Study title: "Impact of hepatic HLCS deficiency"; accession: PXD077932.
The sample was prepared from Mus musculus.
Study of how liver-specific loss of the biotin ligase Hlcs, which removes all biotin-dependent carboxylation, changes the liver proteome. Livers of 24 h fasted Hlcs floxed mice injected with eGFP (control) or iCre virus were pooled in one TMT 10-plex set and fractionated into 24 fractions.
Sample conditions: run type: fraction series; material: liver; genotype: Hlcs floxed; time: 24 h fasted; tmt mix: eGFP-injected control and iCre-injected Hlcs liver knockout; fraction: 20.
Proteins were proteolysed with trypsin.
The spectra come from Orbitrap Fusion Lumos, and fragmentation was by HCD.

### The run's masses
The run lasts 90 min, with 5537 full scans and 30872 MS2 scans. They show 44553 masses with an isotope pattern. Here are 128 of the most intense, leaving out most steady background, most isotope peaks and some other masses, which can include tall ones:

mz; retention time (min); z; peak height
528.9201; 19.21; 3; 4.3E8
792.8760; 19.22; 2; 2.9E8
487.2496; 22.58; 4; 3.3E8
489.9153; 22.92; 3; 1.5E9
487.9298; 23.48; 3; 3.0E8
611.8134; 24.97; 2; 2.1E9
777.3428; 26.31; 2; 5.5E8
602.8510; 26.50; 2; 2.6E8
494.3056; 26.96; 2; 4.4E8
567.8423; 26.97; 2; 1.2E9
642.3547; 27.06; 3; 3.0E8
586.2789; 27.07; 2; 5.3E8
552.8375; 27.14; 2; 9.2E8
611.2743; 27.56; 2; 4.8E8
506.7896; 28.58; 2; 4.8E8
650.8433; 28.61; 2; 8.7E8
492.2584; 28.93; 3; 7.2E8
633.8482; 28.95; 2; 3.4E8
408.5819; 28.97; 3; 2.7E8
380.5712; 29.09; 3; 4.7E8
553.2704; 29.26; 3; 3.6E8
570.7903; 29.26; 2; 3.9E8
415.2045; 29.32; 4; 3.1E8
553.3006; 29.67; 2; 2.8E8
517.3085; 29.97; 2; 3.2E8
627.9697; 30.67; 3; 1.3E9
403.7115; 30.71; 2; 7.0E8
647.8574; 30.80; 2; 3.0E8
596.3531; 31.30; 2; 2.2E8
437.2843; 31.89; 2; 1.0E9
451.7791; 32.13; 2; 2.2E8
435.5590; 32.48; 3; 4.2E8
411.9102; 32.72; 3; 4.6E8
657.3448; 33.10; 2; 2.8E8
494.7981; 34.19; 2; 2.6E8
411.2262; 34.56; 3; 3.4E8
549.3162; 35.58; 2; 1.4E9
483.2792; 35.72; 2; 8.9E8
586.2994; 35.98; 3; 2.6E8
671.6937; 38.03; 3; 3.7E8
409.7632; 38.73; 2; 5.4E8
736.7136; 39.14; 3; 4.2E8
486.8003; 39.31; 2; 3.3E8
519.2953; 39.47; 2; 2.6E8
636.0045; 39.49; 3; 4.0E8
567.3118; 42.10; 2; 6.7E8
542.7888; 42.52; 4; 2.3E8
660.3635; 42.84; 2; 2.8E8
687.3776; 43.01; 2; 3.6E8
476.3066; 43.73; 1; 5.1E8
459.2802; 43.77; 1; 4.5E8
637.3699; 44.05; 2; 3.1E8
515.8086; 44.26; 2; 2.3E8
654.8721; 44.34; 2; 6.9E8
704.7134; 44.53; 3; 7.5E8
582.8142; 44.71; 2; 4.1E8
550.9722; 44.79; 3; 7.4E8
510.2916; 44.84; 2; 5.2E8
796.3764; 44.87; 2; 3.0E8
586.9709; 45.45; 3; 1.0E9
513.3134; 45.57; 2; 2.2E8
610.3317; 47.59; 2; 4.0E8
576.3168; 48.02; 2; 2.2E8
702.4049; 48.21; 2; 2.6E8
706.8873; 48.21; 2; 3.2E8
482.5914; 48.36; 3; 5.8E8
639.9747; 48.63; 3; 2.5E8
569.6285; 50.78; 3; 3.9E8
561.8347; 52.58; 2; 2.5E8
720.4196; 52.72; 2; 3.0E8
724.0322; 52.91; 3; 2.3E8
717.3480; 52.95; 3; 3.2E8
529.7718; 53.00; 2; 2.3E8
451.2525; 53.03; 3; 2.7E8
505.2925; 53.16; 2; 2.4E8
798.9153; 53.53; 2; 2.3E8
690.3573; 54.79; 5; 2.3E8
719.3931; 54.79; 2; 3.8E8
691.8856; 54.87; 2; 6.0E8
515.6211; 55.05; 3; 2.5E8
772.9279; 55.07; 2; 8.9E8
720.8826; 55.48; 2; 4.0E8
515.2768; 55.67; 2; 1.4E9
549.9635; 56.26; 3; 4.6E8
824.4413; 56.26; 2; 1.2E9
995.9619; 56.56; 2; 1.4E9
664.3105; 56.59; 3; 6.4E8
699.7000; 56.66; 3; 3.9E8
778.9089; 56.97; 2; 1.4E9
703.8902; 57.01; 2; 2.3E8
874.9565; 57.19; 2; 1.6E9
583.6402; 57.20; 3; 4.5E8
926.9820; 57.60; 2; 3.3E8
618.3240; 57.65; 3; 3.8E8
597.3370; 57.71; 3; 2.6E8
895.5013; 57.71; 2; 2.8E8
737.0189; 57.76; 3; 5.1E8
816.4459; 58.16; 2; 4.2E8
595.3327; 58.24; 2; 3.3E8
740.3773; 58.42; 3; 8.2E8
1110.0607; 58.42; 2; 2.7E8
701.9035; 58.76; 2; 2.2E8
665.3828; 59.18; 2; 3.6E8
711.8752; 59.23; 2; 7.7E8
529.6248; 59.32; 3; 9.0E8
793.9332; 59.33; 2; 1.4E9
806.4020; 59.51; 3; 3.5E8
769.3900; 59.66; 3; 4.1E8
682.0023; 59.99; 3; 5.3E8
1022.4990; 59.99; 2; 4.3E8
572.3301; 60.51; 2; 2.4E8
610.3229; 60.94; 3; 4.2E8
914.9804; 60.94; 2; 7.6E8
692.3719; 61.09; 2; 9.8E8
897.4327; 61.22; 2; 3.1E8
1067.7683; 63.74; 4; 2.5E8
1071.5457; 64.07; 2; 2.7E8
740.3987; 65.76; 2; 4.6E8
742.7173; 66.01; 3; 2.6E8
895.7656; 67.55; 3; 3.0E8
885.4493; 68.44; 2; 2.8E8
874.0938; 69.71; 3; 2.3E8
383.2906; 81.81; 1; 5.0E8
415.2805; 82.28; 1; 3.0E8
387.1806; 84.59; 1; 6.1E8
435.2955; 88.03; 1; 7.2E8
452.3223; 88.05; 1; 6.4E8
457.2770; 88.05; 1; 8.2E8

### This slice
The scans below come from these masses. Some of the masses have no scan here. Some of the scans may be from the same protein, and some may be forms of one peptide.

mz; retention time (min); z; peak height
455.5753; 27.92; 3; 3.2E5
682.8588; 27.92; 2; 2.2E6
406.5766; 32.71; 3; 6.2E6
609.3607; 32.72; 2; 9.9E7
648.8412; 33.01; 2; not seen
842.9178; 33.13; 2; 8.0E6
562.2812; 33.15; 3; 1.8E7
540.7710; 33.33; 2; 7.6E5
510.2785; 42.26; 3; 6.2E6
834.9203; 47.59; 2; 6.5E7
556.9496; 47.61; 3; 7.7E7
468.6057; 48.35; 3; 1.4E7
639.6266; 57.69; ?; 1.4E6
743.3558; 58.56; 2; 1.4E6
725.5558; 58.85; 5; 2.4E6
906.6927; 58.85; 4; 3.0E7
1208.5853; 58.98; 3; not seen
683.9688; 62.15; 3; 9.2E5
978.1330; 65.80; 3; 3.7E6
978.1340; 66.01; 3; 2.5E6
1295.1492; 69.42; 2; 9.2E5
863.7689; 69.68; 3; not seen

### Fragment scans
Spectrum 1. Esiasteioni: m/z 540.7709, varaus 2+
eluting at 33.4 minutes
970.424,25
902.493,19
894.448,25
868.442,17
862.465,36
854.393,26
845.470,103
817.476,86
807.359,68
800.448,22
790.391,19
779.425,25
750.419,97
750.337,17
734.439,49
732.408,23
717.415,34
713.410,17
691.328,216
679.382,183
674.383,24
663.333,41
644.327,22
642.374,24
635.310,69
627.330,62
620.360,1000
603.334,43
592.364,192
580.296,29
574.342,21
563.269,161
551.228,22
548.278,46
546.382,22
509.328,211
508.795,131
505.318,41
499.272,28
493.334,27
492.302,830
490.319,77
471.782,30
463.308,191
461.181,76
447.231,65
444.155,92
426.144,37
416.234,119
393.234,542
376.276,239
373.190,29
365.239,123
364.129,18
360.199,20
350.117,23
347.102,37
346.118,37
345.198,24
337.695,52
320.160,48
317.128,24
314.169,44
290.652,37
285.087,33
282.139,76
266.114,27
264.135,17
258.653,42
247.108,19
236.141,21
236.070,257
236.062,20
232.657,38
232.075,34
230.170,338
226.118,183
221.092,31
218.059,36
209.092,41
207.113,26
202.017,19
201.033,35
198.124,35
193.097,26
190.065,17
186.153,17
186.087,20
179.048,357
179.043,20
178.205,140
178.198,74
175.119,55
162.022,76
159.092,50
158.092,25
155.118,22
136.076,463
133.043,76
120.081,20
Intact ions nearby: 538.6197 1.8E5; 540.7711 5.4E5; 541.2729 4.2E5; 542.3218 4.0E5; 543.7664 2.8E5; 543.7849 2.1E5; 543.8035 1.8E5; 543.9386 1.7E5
Ion assignments: 179.048 y(1) +C(+57.02), 236.070 y(2) +G, 364.129 y(3) +Q, 461.181 y(4) +P, 393.234 b(1) +(+229.16)-Y, 492.302 b(2) +V, 620.360 b(3) +Q, 717.415 b(4) +P, 845.470 b(5) +Q, 902.493 b(6) +G, 218.059 y(2)-H2O, 346.118 y(3)-H2O, 347.102 y(3)-NH3, 444.155 y(4)-NH3, 603.334 b(3)-NH3, 365.239 a(1), 592.364 a(3), 817.476 a(5), 158.092 QG-CO internal, 186.087 QG internal, 198.124 QP-CO internal, 226.118 QP internal, 133.043 Imm-C(cam), 136.076 Imm-Y, 230.170 tag ion
Putative IDs:
- (+229.16)-YVQPQGC(+57.02) (prob. 98%)
From: Putative phospholipase B-like 2 (Plbd2, Q3TCN2)

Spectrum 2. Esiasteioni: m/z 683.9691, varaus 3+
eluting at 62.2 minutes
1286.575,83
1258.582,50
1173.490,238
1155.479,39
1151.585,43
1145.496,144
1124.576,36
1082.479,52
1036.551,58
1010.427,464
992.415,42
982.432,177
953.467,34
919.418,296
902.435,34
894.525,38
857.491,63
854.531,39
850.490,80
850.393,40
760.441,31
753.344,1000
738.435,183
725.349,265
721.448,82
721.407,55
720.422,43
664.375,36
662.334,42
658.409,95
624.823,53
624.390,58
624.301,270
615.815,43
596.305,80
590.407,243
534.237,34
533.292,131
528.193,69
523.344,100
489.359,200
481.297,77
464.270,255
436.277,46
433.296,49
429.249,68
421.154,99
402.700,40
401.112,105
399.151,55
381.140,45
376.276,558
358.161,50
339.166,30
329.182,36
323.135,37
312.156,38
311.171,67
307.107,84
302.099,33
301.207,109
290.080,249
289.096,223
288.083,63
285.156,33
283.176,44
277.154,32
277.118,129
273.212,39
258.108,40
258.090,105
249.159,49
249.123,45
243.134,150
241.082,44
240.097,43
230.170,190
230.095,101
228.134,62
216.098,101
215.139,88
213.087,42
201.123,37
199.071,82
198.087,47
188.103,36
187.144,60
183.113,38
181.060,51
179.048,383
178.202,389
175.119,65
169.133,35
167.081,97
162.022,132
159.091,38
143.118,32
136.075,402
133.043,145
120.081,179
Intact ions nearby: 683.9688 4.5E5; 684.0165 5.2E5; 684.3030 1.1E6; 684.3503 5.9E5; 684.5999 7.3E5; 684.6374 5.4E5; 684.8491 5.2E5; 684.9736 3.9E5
Ion assignments: 179.048 y(1) +C(+57.02), 307.107 y(2) +Q, 301.207 b(1) +(+229.16)-A, 464.270 b(2) +Y, 624.301 b(3) +C(+57.02), 753.344 b(4) +E, 850.393 b(5) +P, 1010.427 b(6) +C(+57.02), 1173.490 b(7) +Y, 1286.575 b(8) +I, 289.096 y(2)-H2O, 290.080 y(2)-NH3, 992.415 b(6)-H2O, 1155.479 b(7)-H2O, 273.212 a(1), 436.277 a(2), 596.305 a(3), 725.349 a(4), 982.432 a(6), 1145.496 a(7), 1258.582 a(8), 311.171 INT-H2O internal, 329.182 INT internal, 421.154 PC(+57.02)Y internal, 534.237 PC(+57.02)YI internal, 133.043 Imm-C(cam), 136.075 Imm-Y, 230.170 tag ion
Putative IDs:
- (+229.16)-AYC(+57.02)EPC(+57.02)YINTLEQC(+57.02) (prob. 99%)
From: Lipoma-preferred partner homolog (Lpp, Q8BFW7)

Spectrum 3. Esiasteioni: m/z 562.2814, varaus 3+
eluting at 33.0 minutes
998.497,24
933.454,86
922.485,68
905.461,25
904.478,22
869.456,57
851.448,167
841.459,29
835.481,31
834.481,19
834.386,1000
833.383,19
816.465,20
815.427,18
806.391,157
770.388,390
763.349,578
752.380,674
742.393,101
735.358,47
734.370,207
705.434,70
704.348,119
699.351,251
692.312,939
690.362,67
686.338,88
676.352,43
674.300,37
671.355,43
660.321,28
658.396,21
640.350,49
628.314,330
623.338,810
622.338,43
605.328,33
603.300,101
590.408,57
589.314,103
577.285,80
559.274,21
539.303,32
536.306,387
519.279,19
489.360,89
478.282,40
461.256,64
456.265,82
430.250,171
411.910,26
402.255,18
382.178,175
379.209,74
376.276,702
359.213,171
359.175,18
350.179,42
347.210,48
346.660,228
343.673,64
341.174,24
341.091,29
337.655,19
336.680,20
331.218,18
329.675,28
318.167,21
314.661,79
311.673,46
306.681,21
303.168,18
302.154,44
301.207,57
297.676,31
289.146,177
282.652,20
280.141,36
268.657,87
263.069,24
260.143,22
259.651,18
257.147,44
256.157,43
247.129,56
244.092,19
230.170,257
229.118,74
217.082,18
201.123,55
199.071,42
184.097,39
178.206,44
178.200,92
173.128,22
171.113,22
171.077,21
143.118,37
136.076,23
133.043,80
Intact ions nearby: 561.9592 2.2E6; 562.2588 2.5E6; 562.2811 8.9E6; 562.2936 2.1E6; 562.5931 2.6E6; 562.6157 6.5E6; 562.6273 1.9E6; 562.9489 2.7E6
Ion assignments: 376.276 y(1) +K(+229.16), 536.306 y(2) +C(+57.02), 268.657 y(2)++, 623.338 y(3) +S, 752.380 y(4) +E, 851.448 y(5) +V, 922.485 y(6) +A, 301.207 b(1) +(+229.16)-A, 430.250 b(2) +E, 577.285 b(3) +M(+15.99), 692.312 b(4) +D, 763.349 b(5) +A, 834.386 b(6) +A, 933.454 b(7) +V, 519.279 y(2)-NH3, 260.143 y(2)-NH3++, 605.328 y(3)-H2O, 303.168 y(3)-H2O++, 734.370 y(4)-H2O, 735.358 y(4)-NH3, 904.478 y(6)-H2O, 905.461 y(6)-NH3, 559.274 b(3)-H2O, 628.314 b(4)-CH4SO, 674.300 b(4)-H2O, 699.351 b(5)-CH4SO, 770.388 b(6)-CH4SO, 869.456 b(7)-CH4SO, 998.497 b(8)-CH4SO, 402.255 a(2), 806.391 a(6), 143.118 AV-CO internal, 171.113 AV internal, 199.071 ES-H2O internal, 201.123 VE-CO internal, 217.082 ES internal, 229.118 VE internal, 263.069 M(+15.99)D internal, 133.043 Imm-C(cam), 230.170 tag ion
Putative IDs:
- (+229.16)-AEM(+15.99)DAAVESC(+57.02)K(+229.16) (prob. 99%)
From: Methylmalonate-semialdehyde/malonate-semialdehyde dehydrogenase [acylating], mitochondrial (Aldh6a1, Q9EQ20)

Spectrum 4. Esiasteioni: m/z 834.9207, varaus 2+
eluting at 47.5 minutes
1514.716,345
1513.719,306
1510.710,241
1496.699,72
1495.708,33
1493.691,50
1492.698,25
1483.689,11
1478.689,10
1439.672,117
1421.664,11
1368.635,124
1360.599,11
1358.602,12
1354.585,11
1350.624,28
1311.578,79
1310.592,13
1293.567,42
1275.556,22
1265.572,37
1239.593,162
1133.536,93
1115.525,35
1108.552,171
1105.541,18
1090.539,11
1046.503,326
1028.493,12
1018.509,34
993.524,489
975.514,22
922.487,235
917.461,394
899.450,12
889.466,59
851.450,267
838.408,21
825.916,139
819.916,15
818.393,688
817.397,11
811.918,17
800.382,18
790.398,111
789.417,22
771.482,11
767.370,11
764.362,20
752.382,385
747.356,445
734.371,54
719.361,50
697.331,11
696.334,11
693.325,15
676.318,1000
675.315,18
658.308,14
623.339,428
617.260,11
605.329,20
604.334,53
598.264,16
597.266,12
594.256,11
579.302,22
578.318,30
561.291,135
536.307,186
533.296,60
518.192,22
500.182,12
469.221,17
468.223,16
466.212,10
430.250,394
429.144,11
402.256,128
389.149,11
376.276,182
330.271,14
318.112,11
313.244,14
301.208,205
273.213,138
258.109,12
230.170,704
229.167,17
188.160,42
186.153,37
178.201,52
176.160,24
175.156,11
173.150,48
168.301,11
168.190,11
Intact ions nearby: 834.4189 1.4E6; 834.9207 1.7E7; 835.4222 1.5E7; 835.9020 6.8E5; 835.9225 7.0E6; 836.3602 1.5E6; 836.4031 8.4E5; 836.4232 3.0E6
Compared with scan 3, this peptide measures about 16.00 Da lighter. The peaks in common include that scan's b(1), b(2), y(1), y(2), y(3), y(4), y(5) and y(6). Shifted by that mass: that scan's b(3) to 561.291, b(4) to 676.318, b(5) to 747.356, b(6) to 818.393, b(7) to 917.461.
Ion assignments: 376.276 y(1) +K(+229.16), 536.307 y(2) +C(+57.02), 623.339 y(3) +S, 752.382 y(4) +E, 851.450 y(5) +V, 922.487 y(6) +A, 993.524 y(7) +A, 1108.552 y(8) +D, 1239.593 y(9) +M, 1368.635 y(10) +E, 301.208 b(1) +(+229.16)-A, 430.250 b(2) +E, 561.291 b(3) +M, 676.318 b(4) +D, 747.356 b(5) +A, 818.393 b(6) +A, 917.461 b(7) +V, 1046.503 b(8) +E, 1133.536 b(9) +S, 1293.567 b(10) +C(+57.02), 605.329 y(3)-H2O, 734.371 y(4)-H2O, 975.514 y(7)-H2O, 1090.539 y(8)-H2O, 1350.624 y(10)-H2O, 658.308 b(4)-H2O, 800.382 b(6)-H2O, 899.450 b(7)-H2O, 1028.493 b(8)-H2O, 1115.525 b(9)-H2O, 1275.556 b(10)-H2O, 273.213 a(1), 402.256 a(2), 533.296 a(3), 719.361 a(5), 790.398 a(6), 889.466 a(7), 1018.509 a(8), 1105.541 a(9), 1265.572 a(10), 825.916 precursor-H2O++, 258.109 DAA internal, 318.112 MDA internal, 389.149 MDAA internal, 230.170 tag ion
Putative IDs:
- (+229.16)-AEMDAAVESC(+57.02)K(+229.16) (prob. 99%)
From: Methylmalonate-semialdehyde/malonate-semialdehyde dehydrogenase [acylating], mitochondrial (Aldh6a1, Q9EQ20)

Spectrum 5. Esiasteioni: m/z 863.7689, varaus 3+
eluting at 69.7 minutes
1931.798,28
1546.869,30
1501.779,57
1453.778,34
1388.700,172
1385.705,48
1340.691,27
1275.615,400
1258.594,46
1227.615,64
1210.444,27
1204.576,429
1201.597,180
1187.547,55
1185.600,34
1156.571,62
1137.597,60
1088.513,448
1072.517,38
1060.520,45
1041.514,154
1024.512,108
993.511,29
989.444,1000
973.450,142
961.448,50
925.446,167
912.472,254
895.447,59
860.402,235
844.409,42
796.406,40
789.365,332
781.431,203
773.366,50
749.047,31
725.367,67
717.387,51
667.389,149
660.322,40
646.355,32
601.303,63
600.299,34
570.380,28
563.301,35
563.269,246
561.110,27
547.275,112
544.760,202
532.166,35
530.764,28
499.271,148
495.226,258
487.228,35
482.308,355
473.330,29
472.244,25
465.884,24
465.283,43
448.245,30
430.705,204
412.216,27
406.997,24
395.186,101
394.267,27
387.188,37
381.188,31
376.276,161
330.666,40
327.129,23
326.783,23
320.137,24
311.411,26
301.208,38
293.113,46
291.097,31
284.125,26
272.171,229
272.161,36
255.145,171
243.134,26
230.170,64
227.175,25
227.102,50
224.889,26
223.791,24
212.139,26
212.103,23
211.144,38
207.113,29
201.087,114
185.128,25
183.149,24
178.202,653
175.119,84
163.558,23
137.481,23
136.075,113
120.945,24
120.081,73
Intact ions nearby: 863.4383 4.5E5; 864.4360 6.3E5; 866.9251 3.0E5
Ion assignments: 175.119 y(1) +R, 272.171 y(2) +P, 482.308 y(4) +PL, 667.389 y(6) +GQ, 781.431 y(7) +N, 912.472 y(8) +M, 1041.514 y(9) +E, 1204.576 y(10) +Y, 1275.615 y(11) +A, 1388.700 y(12) +L, 1501.779 y(13) +L, 301.208 b(1) +(+229.16)-A, 448.245 b(2) +M(+15.99), 563.269 b(3) +D, 660.322 b(4) +P, 789.365 b(5) +E, 860.402 b(6) +A, 989.444 b(7) +E, 1088.513 b(8) +V, 1201.597 b(9) +L, 1385.705 b(11) +LA, 255.145 y(2)-NH3, 465.283 y(4)-NH3, 895.447 y(8)-NH3, 1187.547 y(10)-NH3, 1258.594 y(11)-NH3, 499.271 b(3)-CH4SO, 725.367 b(5)-CH4SO, 796.406 b(6)-CH4SO, 925.446 b(7)-CH4SO, 1024.512 b(8)-CH4SO, 1137.597 b(9)-CH4SO, 961.448 a(7), 1060.520 a(8), 183.149 PL-CO internal, 185.128 LA internal, 201.087 EA internal, 211.144 PL internal, 227.102 PE internal, 227.175 LL internal, 293.113 YE internal, 136.075 Imm-Y, 230.170 tag ion
Putative IDs:
- (+229.16)-AM(+15.99)DPEAEVLLAYEMNGQPLPR (prob. 99%)
From: Sulfite oxidase, mitochondrial (Suox, Q8R086)

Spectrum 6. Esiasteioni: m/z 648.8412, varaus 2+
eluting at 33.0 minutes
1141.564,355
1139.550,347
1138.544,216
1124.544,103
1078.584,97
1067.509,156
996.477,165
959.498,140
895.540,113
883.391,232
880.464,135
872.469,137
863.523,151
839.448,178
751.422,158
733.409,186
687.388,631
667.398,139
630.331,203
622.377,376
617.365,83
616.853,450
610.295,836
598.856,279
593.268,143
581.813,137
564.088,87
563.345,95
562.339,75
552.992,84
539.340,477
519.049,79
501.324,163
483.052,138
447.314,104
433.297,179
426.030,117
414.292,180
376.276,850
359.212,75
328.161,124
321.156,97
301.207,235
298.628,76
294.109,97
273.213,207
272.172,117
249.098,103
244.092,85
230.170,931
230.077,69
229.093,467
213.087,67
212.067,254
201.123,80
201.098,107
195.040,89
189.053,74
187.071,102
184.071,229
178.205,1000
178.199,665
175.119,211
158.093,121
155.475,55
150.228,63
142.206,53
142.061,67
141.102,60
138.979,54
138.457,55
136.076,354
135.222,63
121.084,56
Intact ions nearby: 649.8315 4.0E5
Ion assignments: 175.119 y(1) +R, 610.295 y(5), 883.391 y(8) +SAD, 996.477 y(9) +L, 301.207 b(1) +(+229.16)-A, 414.292 b(2) +L, 501.324 b(3) +S, 687.388 b(5) +AD, 872.469 b(7) +QG, 959.498 b(8) +S, 158.093 y(1)-NH3, 321.156 y(2)-NH3, 593.268 y(5)-NH3, 273.213 a(1), 136.076 Imm-Y, 230.170 tag ion
Putative IDs:
- (+229.16)-ALSADQGSYR (prob. 99%)
From: Prostaglandin F2 receptor negative regulator (Ptgfrn, Q9WV91)

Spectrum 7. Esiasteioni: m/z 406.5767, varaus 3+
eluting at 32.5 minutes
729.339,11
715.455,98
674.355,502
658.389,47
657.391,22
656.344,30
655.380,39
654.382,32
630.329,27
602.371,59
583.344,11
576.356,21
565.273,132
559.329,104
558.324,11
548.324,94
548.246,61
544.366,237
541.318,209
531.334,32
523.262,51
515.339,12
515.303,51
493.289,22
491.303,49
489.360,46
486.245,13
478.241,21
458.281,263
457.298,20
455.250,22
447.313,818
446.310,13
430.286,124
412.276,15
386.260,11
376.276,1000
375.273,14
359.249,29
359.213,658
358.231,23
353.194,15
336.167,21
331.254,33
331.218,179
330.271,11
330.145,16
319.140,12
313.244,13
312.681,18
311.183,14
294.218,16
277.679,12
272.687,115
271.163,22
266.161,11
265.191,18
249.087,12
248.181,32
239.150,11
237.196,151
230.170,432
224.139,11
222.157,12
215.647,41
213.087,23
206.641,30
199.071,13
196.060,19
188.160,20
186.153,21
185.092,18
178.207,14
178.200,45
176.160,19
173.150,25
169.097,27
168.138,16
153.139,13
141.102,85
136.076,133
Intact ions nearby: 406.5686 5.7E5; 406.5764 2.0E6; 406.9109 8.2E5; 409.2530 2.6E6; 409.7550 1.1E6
Ion assignments: 376.276 y(1) +K(+229.16), 447.313 y(2) +A, 544.366 y(3) +P, 272.687 y(3)++, 359.213 b(1) +(+229.16)-E, 458.281 b(2) +V, 559.329 b(3) +T, 674.355 b(4) +D, 359.249 y(1)-NH3, 215.647 y(2)-NH3++, 541.318 b(3)-H2O, 656.344 b(4)-H2O, 331.218 a(1), 430.286 a(2), 531.334 a(3), 141.102 PA-CO internal, 169.097 PA internal, 185.092 DP-CO internal, 213.087 DP internal, 230.170 tag ion
Putative IDs:
- (+229.16)-EVTDPAK(+229.16) (prob. 95%)
From: Alpha-2-HS-glycoprotein (Ahsg, P29699)

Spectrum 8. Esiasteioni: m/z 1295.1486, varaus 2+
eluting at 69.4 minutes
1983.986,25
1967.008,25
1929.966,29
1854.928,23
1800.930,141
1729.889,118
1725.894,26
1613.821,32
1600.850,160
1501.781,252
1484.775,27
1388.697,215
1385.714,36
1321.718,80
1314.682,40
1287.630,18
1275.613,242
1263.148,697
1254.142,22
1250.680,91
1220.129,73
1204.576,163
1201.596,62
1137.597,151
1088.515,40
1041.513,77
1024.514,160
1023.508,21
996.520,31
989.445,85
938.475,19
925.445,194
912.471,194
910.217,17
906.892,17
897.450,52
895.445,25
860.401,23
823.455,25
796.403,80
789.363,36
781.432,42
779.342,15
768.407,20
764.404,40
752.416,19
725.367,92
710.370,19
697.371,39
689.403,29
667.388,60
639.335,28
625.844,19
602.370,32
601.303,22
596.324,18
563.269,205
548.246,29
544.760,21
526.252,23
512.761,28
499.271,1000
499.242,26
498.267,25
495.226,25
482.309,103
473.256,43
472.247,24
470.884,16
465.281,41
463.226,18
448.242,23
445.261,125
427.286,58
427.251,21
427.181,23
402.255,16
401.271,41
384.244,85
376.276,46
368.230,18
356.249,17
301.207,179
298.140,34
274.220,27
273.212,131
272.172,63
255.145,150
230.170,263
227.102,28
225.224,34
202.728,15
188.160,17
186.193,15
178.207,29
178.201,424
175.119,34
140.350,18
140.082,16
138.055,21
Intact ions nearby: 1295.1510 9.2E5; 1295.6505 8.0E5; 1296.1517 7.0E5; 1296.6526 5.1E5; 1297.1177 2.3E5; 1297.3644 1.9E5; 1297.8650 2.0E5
The same neutral mass as scan 5, at another charge and at about the same time. The peaks in common include that scan's y(6), y(7), y(8), y(9), y(10), y(11), y(12) and y(13).
Ion assignments: 175.119 y(1) +R, 272.172 y(2) +P, 482.309 y(4) +PL, 667.388 y(6) +GQ, 781.432 y(7) +N, 912.471 y(8) +M, 1041.513 y(9) +E, 1204.576 y(10) +Y, 1275.613 y(11) +A, 1388.697 y(12) +L, 1501.781 y(13) +L, 1600.850 y(14) +V, 1729.889 y(15) +E, 1800.930 y(16) +A, 1929.966 y(17) +E, 301.207 b(1) +(+229.16)-A, 448.242 b(2) +M(+15.99), 563.269 b(3) +D, 789.363 b(5) +PE, 860.401 b(6) +A, 989.445 b(7) +E, 1088.515 b(8) +V, 1201.596 b(9) +L, 1314.682 b(10) +L, 1385.714 b(11) +A, 255.145 y(2)-NH3, 368.230 y(3)-NH3, 465.281 y(4)-NH3, 764.404 y(7)-NH3, 895.445 y(8)-NH3, 1023.508 y(9)-H2O, 384.244 b(2)-CH4SO, 499.271 b(3)-CH4SO, 596.324 b(4)-CH4SO, 725.367 b(5)-CH4SO, 796.403 b(6)-CH4SO, 925.445 b(7)-CH4SO, 1024.514 b(8)-CH4SO, 1137.597 b(9)-CH4SO, 1250.680 b(10)-CH4SO, 1321.718 b(11)-CH4SO, 1484.775 b(12)-CH4SO, 1613.821 b(13)-CH4SO, 273.212 a(1), 1263.148 precursor-CH4SO++, 298.140 PEA internal, 427.181 PEAE internal, 526.252 PEAEV internal, 639.335 PEAEVL internal, 230.170 tag ion
Putative IDs:
- (+229.16)-AM(+15.99)DPEAEVLLAYEMNGQPLPR (prob. 99%)
From: Sulfite oxidase, mitochondrial (Suox, Q8R086)

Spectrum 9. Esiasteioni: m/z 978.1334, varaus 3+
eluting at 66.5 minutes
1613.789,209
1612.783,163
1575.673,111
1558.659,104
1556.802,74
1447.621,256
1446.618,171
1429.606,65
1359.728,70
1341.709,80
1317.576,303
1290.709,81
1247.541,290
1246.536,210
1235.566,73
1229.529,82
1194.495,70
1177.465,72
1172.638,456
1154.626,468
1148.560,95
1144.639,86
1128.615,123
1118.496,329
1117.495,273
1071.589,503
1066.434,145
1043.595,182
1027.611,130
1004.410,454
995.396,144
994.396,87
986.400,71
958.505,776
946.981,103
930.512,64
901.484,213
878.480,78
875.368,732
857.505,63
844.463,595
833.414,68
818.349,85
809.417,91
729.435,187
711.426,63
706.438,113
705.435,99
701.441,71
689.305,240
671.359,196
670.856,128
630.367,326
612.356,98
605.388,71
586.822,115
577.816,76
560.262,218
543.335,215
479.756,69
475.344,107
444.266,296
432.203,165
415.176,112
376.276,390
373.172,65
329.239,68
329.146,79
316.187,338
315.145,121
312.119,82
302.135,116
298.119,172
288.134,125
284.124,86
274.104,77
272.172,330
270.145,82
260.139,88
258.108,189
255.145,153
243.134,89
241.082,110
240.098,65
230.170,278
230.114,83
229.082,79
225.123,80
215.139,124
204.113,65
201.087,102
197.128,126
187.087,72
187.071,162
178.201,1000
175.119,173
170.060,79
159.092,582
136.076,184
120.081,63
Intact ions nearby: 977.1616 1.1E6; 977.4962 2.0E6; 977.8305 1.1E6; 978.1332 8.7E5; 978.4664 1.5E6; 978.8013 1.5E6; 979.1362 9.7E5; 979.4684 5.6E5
Ion assignments: 175.119 y(1) +R, 272.172 y(2) +P, 432.203 y(3) +C(+57.02), 560.262 y(4) +Q, 689.305 y(5) +E, 818.349 y(6) +E, 875.368 y(7) +G, 1004.410 y(8) +E, 1117.495 y(9) +L, 1246.536 y(10) +E, 1317.576 y(11) +A, 1446.618 y(12) +E, 329.239 b(1) +(+229.16)-V, 444.266 b(2) +D, 543.335 b(3) +V, 630.367 b(4) +S, 729.435 b(5) +V, 844.463 b(6) +D, 901.484 b(7) +G, 958.505 b(8) +G, 1071.589 b(9) +L, 1172.638 b(10) +T, 255.145 y(2)-NH3, 415.176 y(3)-NH3, 986.400 y(8)-H2O, 612.356 b(4)-H2O, 711.426 b(5)-H2O, 1154.626 b(10)-H2O, 701.441 a(5), 930.512 a(8), 1043.595 a(9), 1144.639 a(10), 187.071 EG internal, 197.128 LT-H2O internal, 201.087 EA internal, 215.139 LT internal, 225.123 EL-H2O internal, 230.114 QE-CO internal, 240.098 QE-H2O internal, 243.134 EL internal, 258.108 QE internal, 260.139 TW-CO internal, 284.124 DVS-H2O internal, 288.134 TW internal, 302.135 DVS internal, 315.145 WQ internal, 329.146 QEA internal, 159.092 Imm-W, 230.170 tag ion, 1118.496 y(9) 13C, 1247.541 y(10) 13C, 1447.621 y(12) 13C
Putative IDs:
- (+229.16)-VDVSVDGGLTWQEAELEGEEQC(+57.02)PR (prob. 99%)
From: Sulfite oxidase, mitochondrial (Suox, Q8R086)

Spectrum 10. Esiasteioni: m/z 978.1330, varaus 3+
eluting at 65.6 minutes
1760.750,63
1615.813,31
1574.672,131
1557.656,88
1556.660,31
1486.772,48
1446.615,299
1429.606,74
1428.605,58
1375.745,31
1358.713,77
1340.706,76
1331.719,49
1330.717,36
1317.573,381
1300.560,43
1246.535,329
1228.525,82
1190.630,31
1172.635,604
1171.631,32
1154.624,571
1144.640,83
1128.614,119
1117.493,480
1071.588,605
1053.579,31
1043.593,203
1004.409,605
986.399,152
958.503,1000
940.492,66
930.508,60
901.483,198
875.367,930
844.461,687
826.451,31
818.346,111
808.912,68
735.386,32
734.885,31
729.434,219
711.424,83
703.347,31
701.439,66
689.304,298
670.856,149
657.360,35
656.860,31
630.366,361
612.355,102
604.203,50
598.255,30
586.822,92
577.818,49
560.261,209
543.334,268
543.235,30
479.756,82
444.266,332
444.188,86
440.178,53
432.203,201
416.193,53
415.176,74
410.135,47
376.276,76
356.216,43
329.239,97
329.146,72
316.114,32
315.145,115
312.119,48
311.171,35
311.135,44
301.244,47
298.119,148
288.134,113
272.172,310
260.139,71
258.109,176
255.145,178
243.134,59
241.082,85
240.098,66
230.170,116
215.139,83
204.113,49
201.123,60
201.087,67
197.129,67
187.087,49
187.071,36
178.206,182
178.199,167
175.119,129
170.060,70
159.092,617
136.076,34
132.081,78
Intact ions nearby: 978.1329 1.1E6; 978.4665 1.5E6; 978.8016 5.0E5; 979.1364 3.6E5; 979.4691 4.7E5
The same precursor as scan 9. The peaks in common include scan 9's y(5), y(6), y(7), y(8), y(9), y(10), y(11) and y(12).
Ion assignments: 175.119 y(1) +R, 272.172 y(2) +P, 432.203 y(3) +C(+57.02), 560.261 y(4) +Q, 689.304 y(5) +E, 818.346 y(6) +E, 875.367 y(7) +G, 1004.409 y(8) +E, 1117.493 y(9) +L, 1246.535 y(10) +E, 1317.573 y(11) +A, 1446.615 y(12) +E, 1574.672 y(13) +Q, 1760.750 y(14) +W, 329.239 b(1) +(+229.16)-V, 444.266 b(2) +D, 543.334 b(3) +V, 630.366 b(4) +S, 729.434 b(5) +V, 844.461 b(6) +D, 901.483 b(7) +G, 958.503 b(8) +G, 1071.588 b(9) +L, 1172.635 b(10) +T, 1358.713 b(11) +W, 1486.772 b(12) +Q, 1615.813 b(13) +E, 255.145 y(2)-NH3, 415.176 y(3)-NH3, 543.235 y(4)-NH3, 986.399 y(8)-H2O, 1228.525 y(10)-H2O, 1428.605 y(12)-H2O, 1556.660 y(13)-H2O, 1557.656 y(13)-NH3, 612.355 b(4)-H2O, 711.424 b(5)-H2O, 826.451 b(6)-H2O, 940.492 b(8)-H2O, 1053.579 b(9)-H2O, 1154.624 b(10)-H2O, 1340.706 b(11)-H2O, 301.244 a(1), 701.439 a(5), 930.508 a(8), 1043.593 a(9), 1144.640 a(10), 1330.717 a(11), 187.071 EG internal, 197.129 LT-H2O internal, 201.087 EA internal, 215.139 LT internal, 240.098 QE-H2O internal, 243.134 EL internal, 258.109 QE internal, 260.139 TW-CO internal, 288.134 TW internal, 311.135 QEA-H2O internal, 315.145 WQ internal, 316.114 EGE internal, 329.146 QEA internal, 416.193 TWQ internal, 444.188 WQE internal, 159.092 Imm-W, 230.170 tag ion, 1331.719 a(11) 13C, 1429.606 y(12)-H2O 13C
Putative IDs:
- (+229.16)-VDVSVDGGLTWQEAELEGEEQC(+57.02)PR (prob. 99%)
From: Sulfite oxidase, mitochondrial (Suox, Q8R086)

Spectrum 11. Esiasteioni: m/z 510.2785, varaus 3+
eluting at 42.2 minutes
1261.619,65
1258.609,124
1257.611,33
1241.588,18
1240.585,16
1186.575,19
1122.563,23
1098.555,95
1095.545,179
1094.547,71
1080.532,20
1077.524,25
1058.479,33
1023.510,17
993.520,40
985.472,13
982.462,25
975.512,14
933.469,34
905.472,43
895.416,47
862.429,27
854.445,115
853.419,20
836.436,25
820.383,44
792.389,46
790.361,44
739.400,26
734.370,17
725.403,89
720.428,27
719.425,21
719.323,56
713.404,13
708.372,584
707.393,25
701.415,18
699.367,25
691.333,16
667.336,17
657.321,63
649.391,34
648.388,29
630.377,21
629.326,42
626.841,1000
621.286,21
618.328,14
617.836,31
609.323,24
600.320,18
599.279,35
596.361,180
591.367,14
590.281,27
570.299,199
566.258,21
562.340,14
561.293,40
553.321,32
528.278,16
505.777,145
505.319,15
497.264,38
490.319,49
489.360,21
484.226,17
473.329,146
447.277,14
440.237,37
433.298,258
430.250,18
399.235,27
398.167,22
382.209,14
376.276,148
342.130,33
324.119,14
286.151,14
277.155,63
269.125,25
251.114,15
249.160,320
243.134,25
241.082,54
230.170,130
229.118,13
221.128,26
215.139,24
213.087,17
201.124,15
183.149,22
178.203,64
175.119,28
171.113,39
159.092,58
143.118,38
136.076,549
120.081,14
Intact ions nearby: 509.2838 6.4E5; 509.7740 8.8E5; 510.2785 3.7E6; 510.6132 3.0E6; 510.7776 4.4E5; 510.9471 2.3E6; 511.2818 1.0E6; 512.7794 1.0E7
Ion assignments: 376.276 y(1) +K(+229.16), 433.298 y(2) +G, 596.361 y(3) +Y, 725.403 y(4) +E, 854.445 y(5) +E, 505.777 y(6)++ +R, 570.299 y(7)++ +E, 626.841 y(8)++ +L, 708.372 y(9)++ +Y, 277.155 b(2) +LY, 933.469 b(7), 707.393 y(4)-H2O, 836.436 y(5)-H2O, 993.520 y(6)-NH3, 497.264 y(6)-NH3++, 1122.563 y(7)-NH3, 561.293 y(7)-H2O++, 617.836 y(8)-H2O++, 618.328 y(8)-NH3++, 699.367 y(9)-H2O++, 249.160 a(2), 905.472 a(7), 215.139 LE-CO internal, 243.134 LE internal, 286.151 ER internal, 399.235 LER internal, 528.278 LERE internal, 136.076 Imm-Y, 230.170 tag ion
Putative IDs:
- LYLEREEYGK(+229.16) (prob. 99%)
From: COP9 signalosome complex subunit 2 (Cops2, P61202)

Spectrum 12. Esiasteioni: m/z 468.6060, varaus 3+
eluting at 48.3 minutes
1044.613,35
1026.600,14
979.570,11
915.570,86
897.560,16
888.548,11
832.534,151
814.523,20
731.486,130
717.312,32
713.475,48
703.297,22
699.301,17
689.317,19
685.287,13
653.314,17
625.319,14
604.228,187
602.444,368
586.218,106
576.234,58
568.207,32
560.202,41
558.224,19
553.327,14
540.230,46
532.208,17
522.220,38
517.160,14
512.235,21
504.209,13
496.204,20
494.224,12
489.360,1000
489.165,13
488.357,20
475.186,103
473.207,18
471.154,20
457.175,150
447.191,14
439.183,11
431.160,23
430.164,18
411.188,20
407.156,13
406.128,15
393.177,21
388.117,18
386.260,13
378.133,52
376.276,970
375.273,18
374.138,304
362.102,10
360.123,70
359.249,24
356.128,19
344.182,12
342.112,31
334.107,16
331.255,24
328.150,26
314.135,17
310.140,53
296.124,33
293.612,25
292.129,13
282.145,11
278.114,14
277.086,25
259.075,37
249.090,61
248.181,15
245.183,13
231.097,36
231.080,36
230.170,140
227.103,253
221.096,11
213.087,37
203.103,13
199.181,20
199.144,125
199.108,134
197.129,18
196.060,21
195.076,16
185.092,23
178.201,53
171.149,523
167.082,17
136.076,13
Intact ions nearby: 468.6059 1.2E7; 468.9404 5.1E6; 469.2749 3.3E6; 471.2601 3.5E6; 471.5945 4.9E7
Ion assignments: 376.276 y(1) +K(+229.16), 489.360 y(2) +L, 245.183 y(2)++, 602.444 y(3) +I, 731.486 y(4) +E, 832.534 y(5) +T, 979.570 y(6) +M(+15.99), 199.144 b(2) +VV, 359.249 y(1)-NH3, 713.475 y(4)-H2O, 814.523 y(5)-H2O, 915.570 y(6)-CH4SO, 1044.613 y(7)-CH4SO, 171.149 a(2), 197.129 VP internal, 199.108 PE-CO internal, 203.103 TE-CO internal, 213.087 TE-H2O internal, 221.096 M(+15.99)T-CO internal, 227.103 PE internal, 231.080 M(+15.99)T-H2O internal, 231.097 TE internal, 249.090 M(+15.99)T internal, 259.075 EM(+15.99)-H2O internal, 277.086 EM(+15.99) internal, 344.182 TEI internal, 356.128 PEM(+15.99)-H2O internal, 360.123 EM(+15.99)T-H2O internal, 374.138 PEM(+15.99) internal, 378.133 EM(+15.99)T internal, 473.207 VPEM(+15.99) internal, 475.186 PEM(+15.99)T internal, 604.228 PEM(+15.99)TE internal, 717.312 PEM(+15.99)TEI internal, 230.170 tag ion
Putative IDs:
- VVPEM(+15.99)TEILK(+229.16) (prob. 95%)
From: Electron transfer flavoprotein subunit alpha, mitochondrial (Etfa, Q99LC5)

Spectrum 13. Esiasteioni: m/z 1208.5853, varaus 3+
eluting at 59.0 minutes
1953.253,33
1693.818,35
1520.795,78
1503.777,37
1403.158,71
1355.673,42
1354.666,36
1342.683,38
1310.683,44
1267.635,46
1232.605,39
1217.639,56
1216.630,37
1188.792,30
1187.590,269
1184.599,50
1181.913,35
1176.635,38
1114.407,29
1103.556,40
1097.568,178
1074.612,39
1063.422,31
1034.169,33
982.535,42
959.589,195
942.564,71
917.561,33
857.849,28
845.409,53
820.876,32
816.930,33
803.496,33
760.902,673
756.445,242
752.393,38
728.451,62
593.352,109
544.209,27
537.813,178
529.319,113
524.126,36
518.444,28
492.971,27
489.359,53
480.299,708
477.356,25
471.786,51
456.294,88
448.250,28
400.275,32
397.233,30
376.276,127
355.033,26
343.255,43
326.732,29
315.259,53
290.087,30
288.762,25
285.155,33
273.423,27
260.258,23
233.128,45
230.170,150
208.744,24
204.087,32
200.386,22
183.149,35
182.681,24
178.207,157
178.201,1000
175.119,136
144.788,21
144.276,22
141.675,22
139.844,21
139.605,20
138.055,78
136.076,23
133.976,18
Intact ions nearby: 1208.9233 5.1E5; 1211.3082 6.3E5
Ion assignments: 175.119 y(1) +R, 456.294 y(4) +PAL, 593.352 y(5) +H, 959.589 y(8) +PIR, 480.299 y(8)++, 1074.612 y(9) +D, 537.813 y(9)++, 1520.795 y(13), 760.902 y(13)++, 1103.556 y(20)++, 343.255 b(1) +(+229.16)-I, 400.275 b(2) +G, 529.319 b(3) +E, 756.445 b(5) +LN, 982.535 b(7) +PE, 1097.568 b(8) +D, 1184.599 b(9) +S, 942.564 y(8)-NH3, 471.786 y(8)-NH3++, 1503.777 y(13)-NH3, 752.393 y(13)-NH3++, 1267.635 b(10)-CH4SO, 1354.666 b(11)-CH4SO, 315.259 a(1), 728.451 a(5), 136.076 Imm-Y, 230.170 tag ion, 1355.673 b(11)-CH4SO 13C
Putative IDs:
- (+229.16)-IGELNPEDSM(+15.99)SPSVEASDPYADDPIRHPALR (prob. 90%)
From: Sulfite oxidase, mitochondrial (Suox, Q8R086)

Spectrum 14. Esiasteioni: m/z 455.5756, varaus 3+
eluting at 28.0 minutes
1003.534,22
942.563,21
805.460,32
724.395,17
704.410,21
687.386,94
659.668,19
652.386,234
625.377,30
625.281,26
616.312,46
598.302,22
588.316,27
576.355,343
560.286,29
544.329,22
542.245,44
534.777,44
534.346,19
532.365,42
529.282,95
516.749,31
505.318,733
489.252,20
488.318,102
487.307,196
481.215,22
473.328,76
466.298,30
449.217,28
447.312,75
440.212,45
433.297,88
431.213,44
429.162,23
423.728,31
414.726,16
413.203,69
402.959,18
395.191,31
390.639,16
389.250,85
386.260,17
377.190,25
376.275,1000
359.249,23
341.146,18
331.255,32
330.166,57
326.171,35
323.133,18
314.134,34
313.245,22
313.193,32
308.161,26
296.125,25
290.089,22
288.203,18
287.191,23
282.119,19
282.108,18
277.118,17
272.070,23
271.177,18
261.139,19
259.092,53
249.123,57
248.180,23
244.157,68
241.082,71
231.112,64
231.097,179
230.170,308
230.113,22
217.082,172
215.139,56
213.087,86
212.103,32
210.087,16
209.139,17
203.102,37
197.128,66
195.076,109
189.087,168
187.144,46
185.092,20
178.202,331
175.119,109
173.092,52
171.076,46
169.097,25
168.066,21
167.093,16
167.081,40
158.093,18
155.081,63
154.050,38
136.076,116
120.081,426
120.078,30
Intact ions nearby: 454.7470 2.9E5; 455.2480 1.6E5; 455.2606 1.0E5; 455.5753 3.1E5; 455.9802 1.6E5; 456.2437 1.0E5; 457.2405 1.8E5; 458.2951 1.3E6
Ion assignments: 376.275 y(1) +K(+229.16), 505.318 y(2) +E, 576.355 y(3) +A, 704.410 y(4) +Q, 805.460 y(5) +T, 217.082 b(2) +SE, 330.166 b(3) +L, 431.213 b(4) +T, 359.249 y(1)-NH3, 487.307 y(2)-H2O, 244.157 y(2)-H2O++, 687.386 y(4)-NH3, 413.203 b(4)-H2O, 542.245 b(5)-H2O, 189.087 a(2), 187.144 LT-CO internal, 197.128 LT-H2O internal, 203.102 TE-CO internal, 212.103 TQ-H2O internal, 213.087 TE-H2O internal, 215.139 LT internal, 230.113 TQ internal, 231.097 TE internal, 230.170 tag ion
Putative IDs:
- SELTETQAEK(+229.16) (prob. 99%)
From: Golgi-associated PDZ and coiled-coil motif-containing protein (Gopc, Q8BH60)

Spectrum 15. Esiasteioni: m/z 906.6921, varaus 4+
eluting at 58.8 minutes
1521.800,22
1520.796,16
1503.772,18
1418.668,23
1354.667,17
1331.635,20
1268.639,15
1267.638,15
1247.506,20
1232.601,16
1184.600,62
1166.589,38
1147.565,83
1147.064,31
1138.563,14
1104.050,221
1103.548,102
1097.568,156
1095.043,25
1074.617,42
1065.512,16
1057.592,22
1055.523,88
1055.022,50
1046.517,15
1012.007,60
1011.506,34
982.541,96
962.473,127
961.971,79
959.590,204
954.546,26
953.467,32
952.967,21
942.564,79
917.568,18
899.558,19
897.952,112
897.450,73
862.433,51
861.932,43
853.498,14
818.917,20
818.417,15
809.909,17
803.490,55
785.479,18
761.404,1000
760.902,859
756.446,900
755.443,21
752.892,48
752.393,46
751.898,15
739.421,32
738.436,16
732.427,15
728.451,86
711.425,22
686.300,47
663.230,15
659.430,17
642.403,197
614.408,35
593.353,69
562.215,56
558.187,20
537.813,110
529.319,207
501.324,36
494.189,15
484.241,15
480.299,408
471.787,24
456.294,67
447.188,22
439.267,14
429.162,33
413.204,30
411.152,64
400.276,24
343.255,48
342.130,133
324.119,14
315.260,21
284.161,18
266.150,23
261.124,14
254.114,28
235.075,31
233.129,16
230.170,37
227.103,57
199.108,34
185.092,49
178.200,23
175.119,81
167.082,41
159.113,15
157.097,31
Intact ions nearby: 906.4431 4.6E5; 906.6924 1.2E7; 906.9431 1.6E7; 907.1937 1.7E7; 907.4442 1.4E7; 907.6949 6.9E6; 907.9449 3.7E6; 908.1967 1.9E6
Same neutral mass as scan 13, in a different charge state and at about the same time. Shared peaks include scan 13's y(5), y(8), y(8)++, y(9), y(9)++, y(13), y(13)++ and y(20)++.
Ion assignments: 175.119 y(1) +R, 456.294 y(4) +PAL, 593.353 y(5) +H, 959.590 y(8) +PIR, 480.299 y(8)++, 1074.617 y(9) +D, 537.813 y(9)++, 1520.796 y(13), 760.902 y(13)++, 818.417 y(14)++ +D, 861.932 y(15)++ +S, 897.450 y(16)++ +A, 961.971 y(17)++ +E, 1011.506 y(18)++ +V, 1055.022 y(19)++ +S, 1103.548 y(20)++ +P, 1147.064 y(21)++ +S, 343.255 b(1) +(+229.16)-I, 400.276 b(2) +G, 529.319 b(3) +E, 642.403 b(4) +L, 756.446 b(5) +N, 853.498 b(6) +P, 982.541 b(7) +E, 1097.568 b(8) +D, 1184.600 b(9) +S, 1331.635 b(10) +M(+15.99), 1418.668 b(11) +S, 439.267 y(4)-NH3, 732.427 y(6)-NH3, 942.564 y(8)-NH3, 471.787 y(8)-NH3++, 1057.592 y(9)-NH3, 1503.772 y(13)-NH3, 751.898 y(13)-H2O++, 752.393 y(13)-NH3++, 809.909 y(14)-NH3++, 952.967 y(17)-H2O++, 953.467 y(17)-NH3++, 1046.517 y(19)-NH3++, 1095.043 y(20)-NH3++, 738.436 b(5)-H2O, 739.421 b(5)-NH3, 1166.589 b(9)-H2O, 1267.638 b(10)-CH4SO, 1354.667 b(11)-CH4SO, 315.260 a(1), 501.324 a(3), 614.408 a(4), 728.451 a(5), 954.546 a(7), 157.097 SP-CO internal, 167.082 SP-H2O internal, 185.092 SP internal, 199.108 PE-CO internal, 227.103 PE internal, 233.129 PY-CO internal, 235.075 SM(+15.99) internal, 261.124 PY internal, 266.150 PSV-H2O internal, 284.161 PSV internal, 324.119 PED-H2O internal, 342.130 PED internal, 413.204 PSVE internal, 429.162 PEDS internal, 447.188 DPYA internal, 484.241 PSVEA internal, 562.215 PYADD internal, 663.230 PEDSM(+15.99)S internal, 230.170 tag ion, 752.892 y(13)-NH3++ 13C, 761.404 y(13)++ 13C, 818.917 y(14)++ 13C, 862.433 y(15)++ 13C, 897.952 y(16)++ 13C, 962.473 y(17)++ 13C, 1012.007 y(18)++ 13C, 1055.523 y(19)++ 13C, 1104.050 y(20)++ 13C, 1147.565 y(21)++ 13C, 1268.639 b(10)-CH4SO 13C, 1521.800 y(13) 13C
Putative IDs:
- (+229.16)-IGELNPEDSM(+15.99)SPSVEASDPYADDPIRHPALR (prob. 99%)
From: Sulfite oxidase, mitochondrial (Suox, Q8R086)

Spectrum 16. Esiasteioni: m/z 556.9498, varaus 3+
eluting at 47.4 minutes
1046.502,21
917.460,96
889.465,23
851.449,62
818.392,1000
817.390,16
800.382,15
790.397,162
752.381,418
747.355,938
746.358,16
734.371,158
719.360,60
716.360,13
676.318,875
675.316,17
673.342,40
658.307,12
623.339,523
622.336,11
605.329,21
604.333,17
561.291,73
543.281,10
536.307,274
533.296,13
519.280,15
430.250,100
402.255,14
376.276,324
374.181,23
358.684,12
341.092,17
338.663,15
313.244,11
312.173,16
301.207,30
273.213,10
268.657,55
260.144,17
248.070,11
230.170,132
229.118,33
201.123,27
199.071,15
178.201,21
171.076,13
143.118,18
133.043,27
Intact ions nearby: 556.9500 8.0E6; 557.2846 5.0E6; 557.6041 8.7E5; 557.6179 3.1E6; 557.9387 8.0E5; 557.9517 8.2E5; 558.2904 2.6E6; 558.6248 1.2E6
Same neutral mass as scan 4, at another charge and at about the same time. Recurring here: scan 4's b(6), b(7), b(8), y(1), y(2), y(3), y(4) and y(5).
Ion assignments: 376.276 y(1) +K(+229.16), 536.307 y(2) +C(+57.02), 268.657 y(2)++, 623.339 y(3) +S, 312.173 y(3)++, 752.381 y(4) +E, 851.449 y(5) +V, 301.207 b(1) +(+229.16)-A, 430.250 b(2) +E, 561.291 b(3) +M, 676.318 b(4) +D, 747.355 b(5) +A, 818.392 b(6) +A, 917.460 b(7) +V, 1046.502 b(8) +E, 519.280 y(2)-NH3, 260.144 y(2)-NH3++, 605.329 y(3)-H2O, 734.371 y(4)-H2O, 543.281 b(3)-H2O, 658.307 b(4)-H2O, 800.382 b(6)-H2O, 273.213 a(1), 402.255 a(2), 533.296 a(3), 719.360 a(5), 790.397 a(6), 889.465 a(7), 201.123 VE-CO internal, 229.118 VE internal, 248.070 SC(+57.02) internal, 133.043 Imm-C(cam), 230.170 tag ion
Putative IDs:
- (+229.16)-AEMDAAVESC(+57.02)K(+229.16) (prob. 99%)
From: Methylmalonate-semialdehyde/malonate-semialdehyde dehydrogenase [acylating], mitochondrial (Aldh6a1, Q9EQ20)

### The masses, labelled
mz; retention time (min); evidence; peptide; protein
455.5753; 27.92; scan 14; SELTETQAEK(+229.16); Gopc
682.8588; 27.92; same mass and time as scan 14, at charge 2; SELTETQAEK(+229.16); Gopc
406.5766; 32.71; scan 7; (+229.16)-EVTDPAK(+229.16); Ahsg
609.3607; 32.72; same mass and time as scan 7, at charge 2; (+229.16)-EVTDPAK(+229.16); Ahsg
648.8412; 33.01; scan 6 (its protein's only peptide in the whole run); (+229.16)-ALSADQGSYR; Ptgfrn (rests on one peptide)
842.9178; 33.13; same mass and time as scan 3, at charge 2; (+229.16)-AEM(+15.99)DAAVESC(+57.02)K(+229.16); Aldh6a1
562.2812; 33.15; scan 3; (+229.16)-AEM(+15.99)DAAVESC(+57.02)K(+229.16); Aldh6a1
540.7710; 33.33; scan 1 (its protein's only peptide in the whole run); (+229.16)-YVQPQGC(+57.02); Plbd2 (rests on one peptide)
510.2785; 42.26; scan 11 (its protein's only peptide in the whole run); LYLEREEYGK(+229.16); Cops2 (rests on one peptide)
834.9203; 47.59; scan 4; (+229.16)-AEMDAAVESC(+57.02)K(+229.16); Aldh6a1
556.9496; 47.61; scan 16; (+229.16)-AEMDAAVESC(+57.02)K(+229.16); Aldh6a1
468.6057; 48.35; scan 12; VVPEM(+15.99)TEILK(+229.16); Etfa
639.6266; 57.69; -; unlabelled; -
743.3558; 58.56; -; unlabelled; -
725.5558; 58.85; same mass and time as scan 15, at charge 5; (+229.16)-IGELNPEDSM(+15.99)SPSVEASDPYADDPIRHPALR; Suox
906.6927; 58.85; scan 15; (+229.16)-IGELNPEDSM(+15.99)SPSVEASDPYADDPIRHPALR; Suox
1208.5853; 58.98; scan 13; (+229.16)-IGELNPEDSM(+15.99)SPSVEASDPYADDPIRHPALR; Suox
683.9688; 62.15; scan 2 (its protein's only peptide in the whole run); (+229.16)-AYC(+57.02)EPC(+57.02)YINTLEQC(+57.02); Lpp (rests on one peptide)
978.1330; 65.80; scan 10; (+229.16)-VDVSVDGGLTWQEAELEGEEQC(+57.02)PR; Suox
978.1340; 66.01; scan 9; (+229.16)-VDVSVDGGLTWQEAELEGEEQC(+57.02)PR; Suox
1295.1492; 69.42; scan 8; (+229.16)-AM(+15.99)DPEAEVLLAYEMNGQPLPR; Suox
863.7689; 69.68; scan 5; (+229.16)-AM(+15.99)DPEAEVLLAYEMNGQPLPR; Suox

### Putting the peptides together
- Scans 5, 8, 9, 10, 13 and 15: 3 peptides of Sulfite oxidase, mitochondrial (Suox, Q8R086). These scans cover residues 158-188, 340-360 and 461-484 of its 546 residues.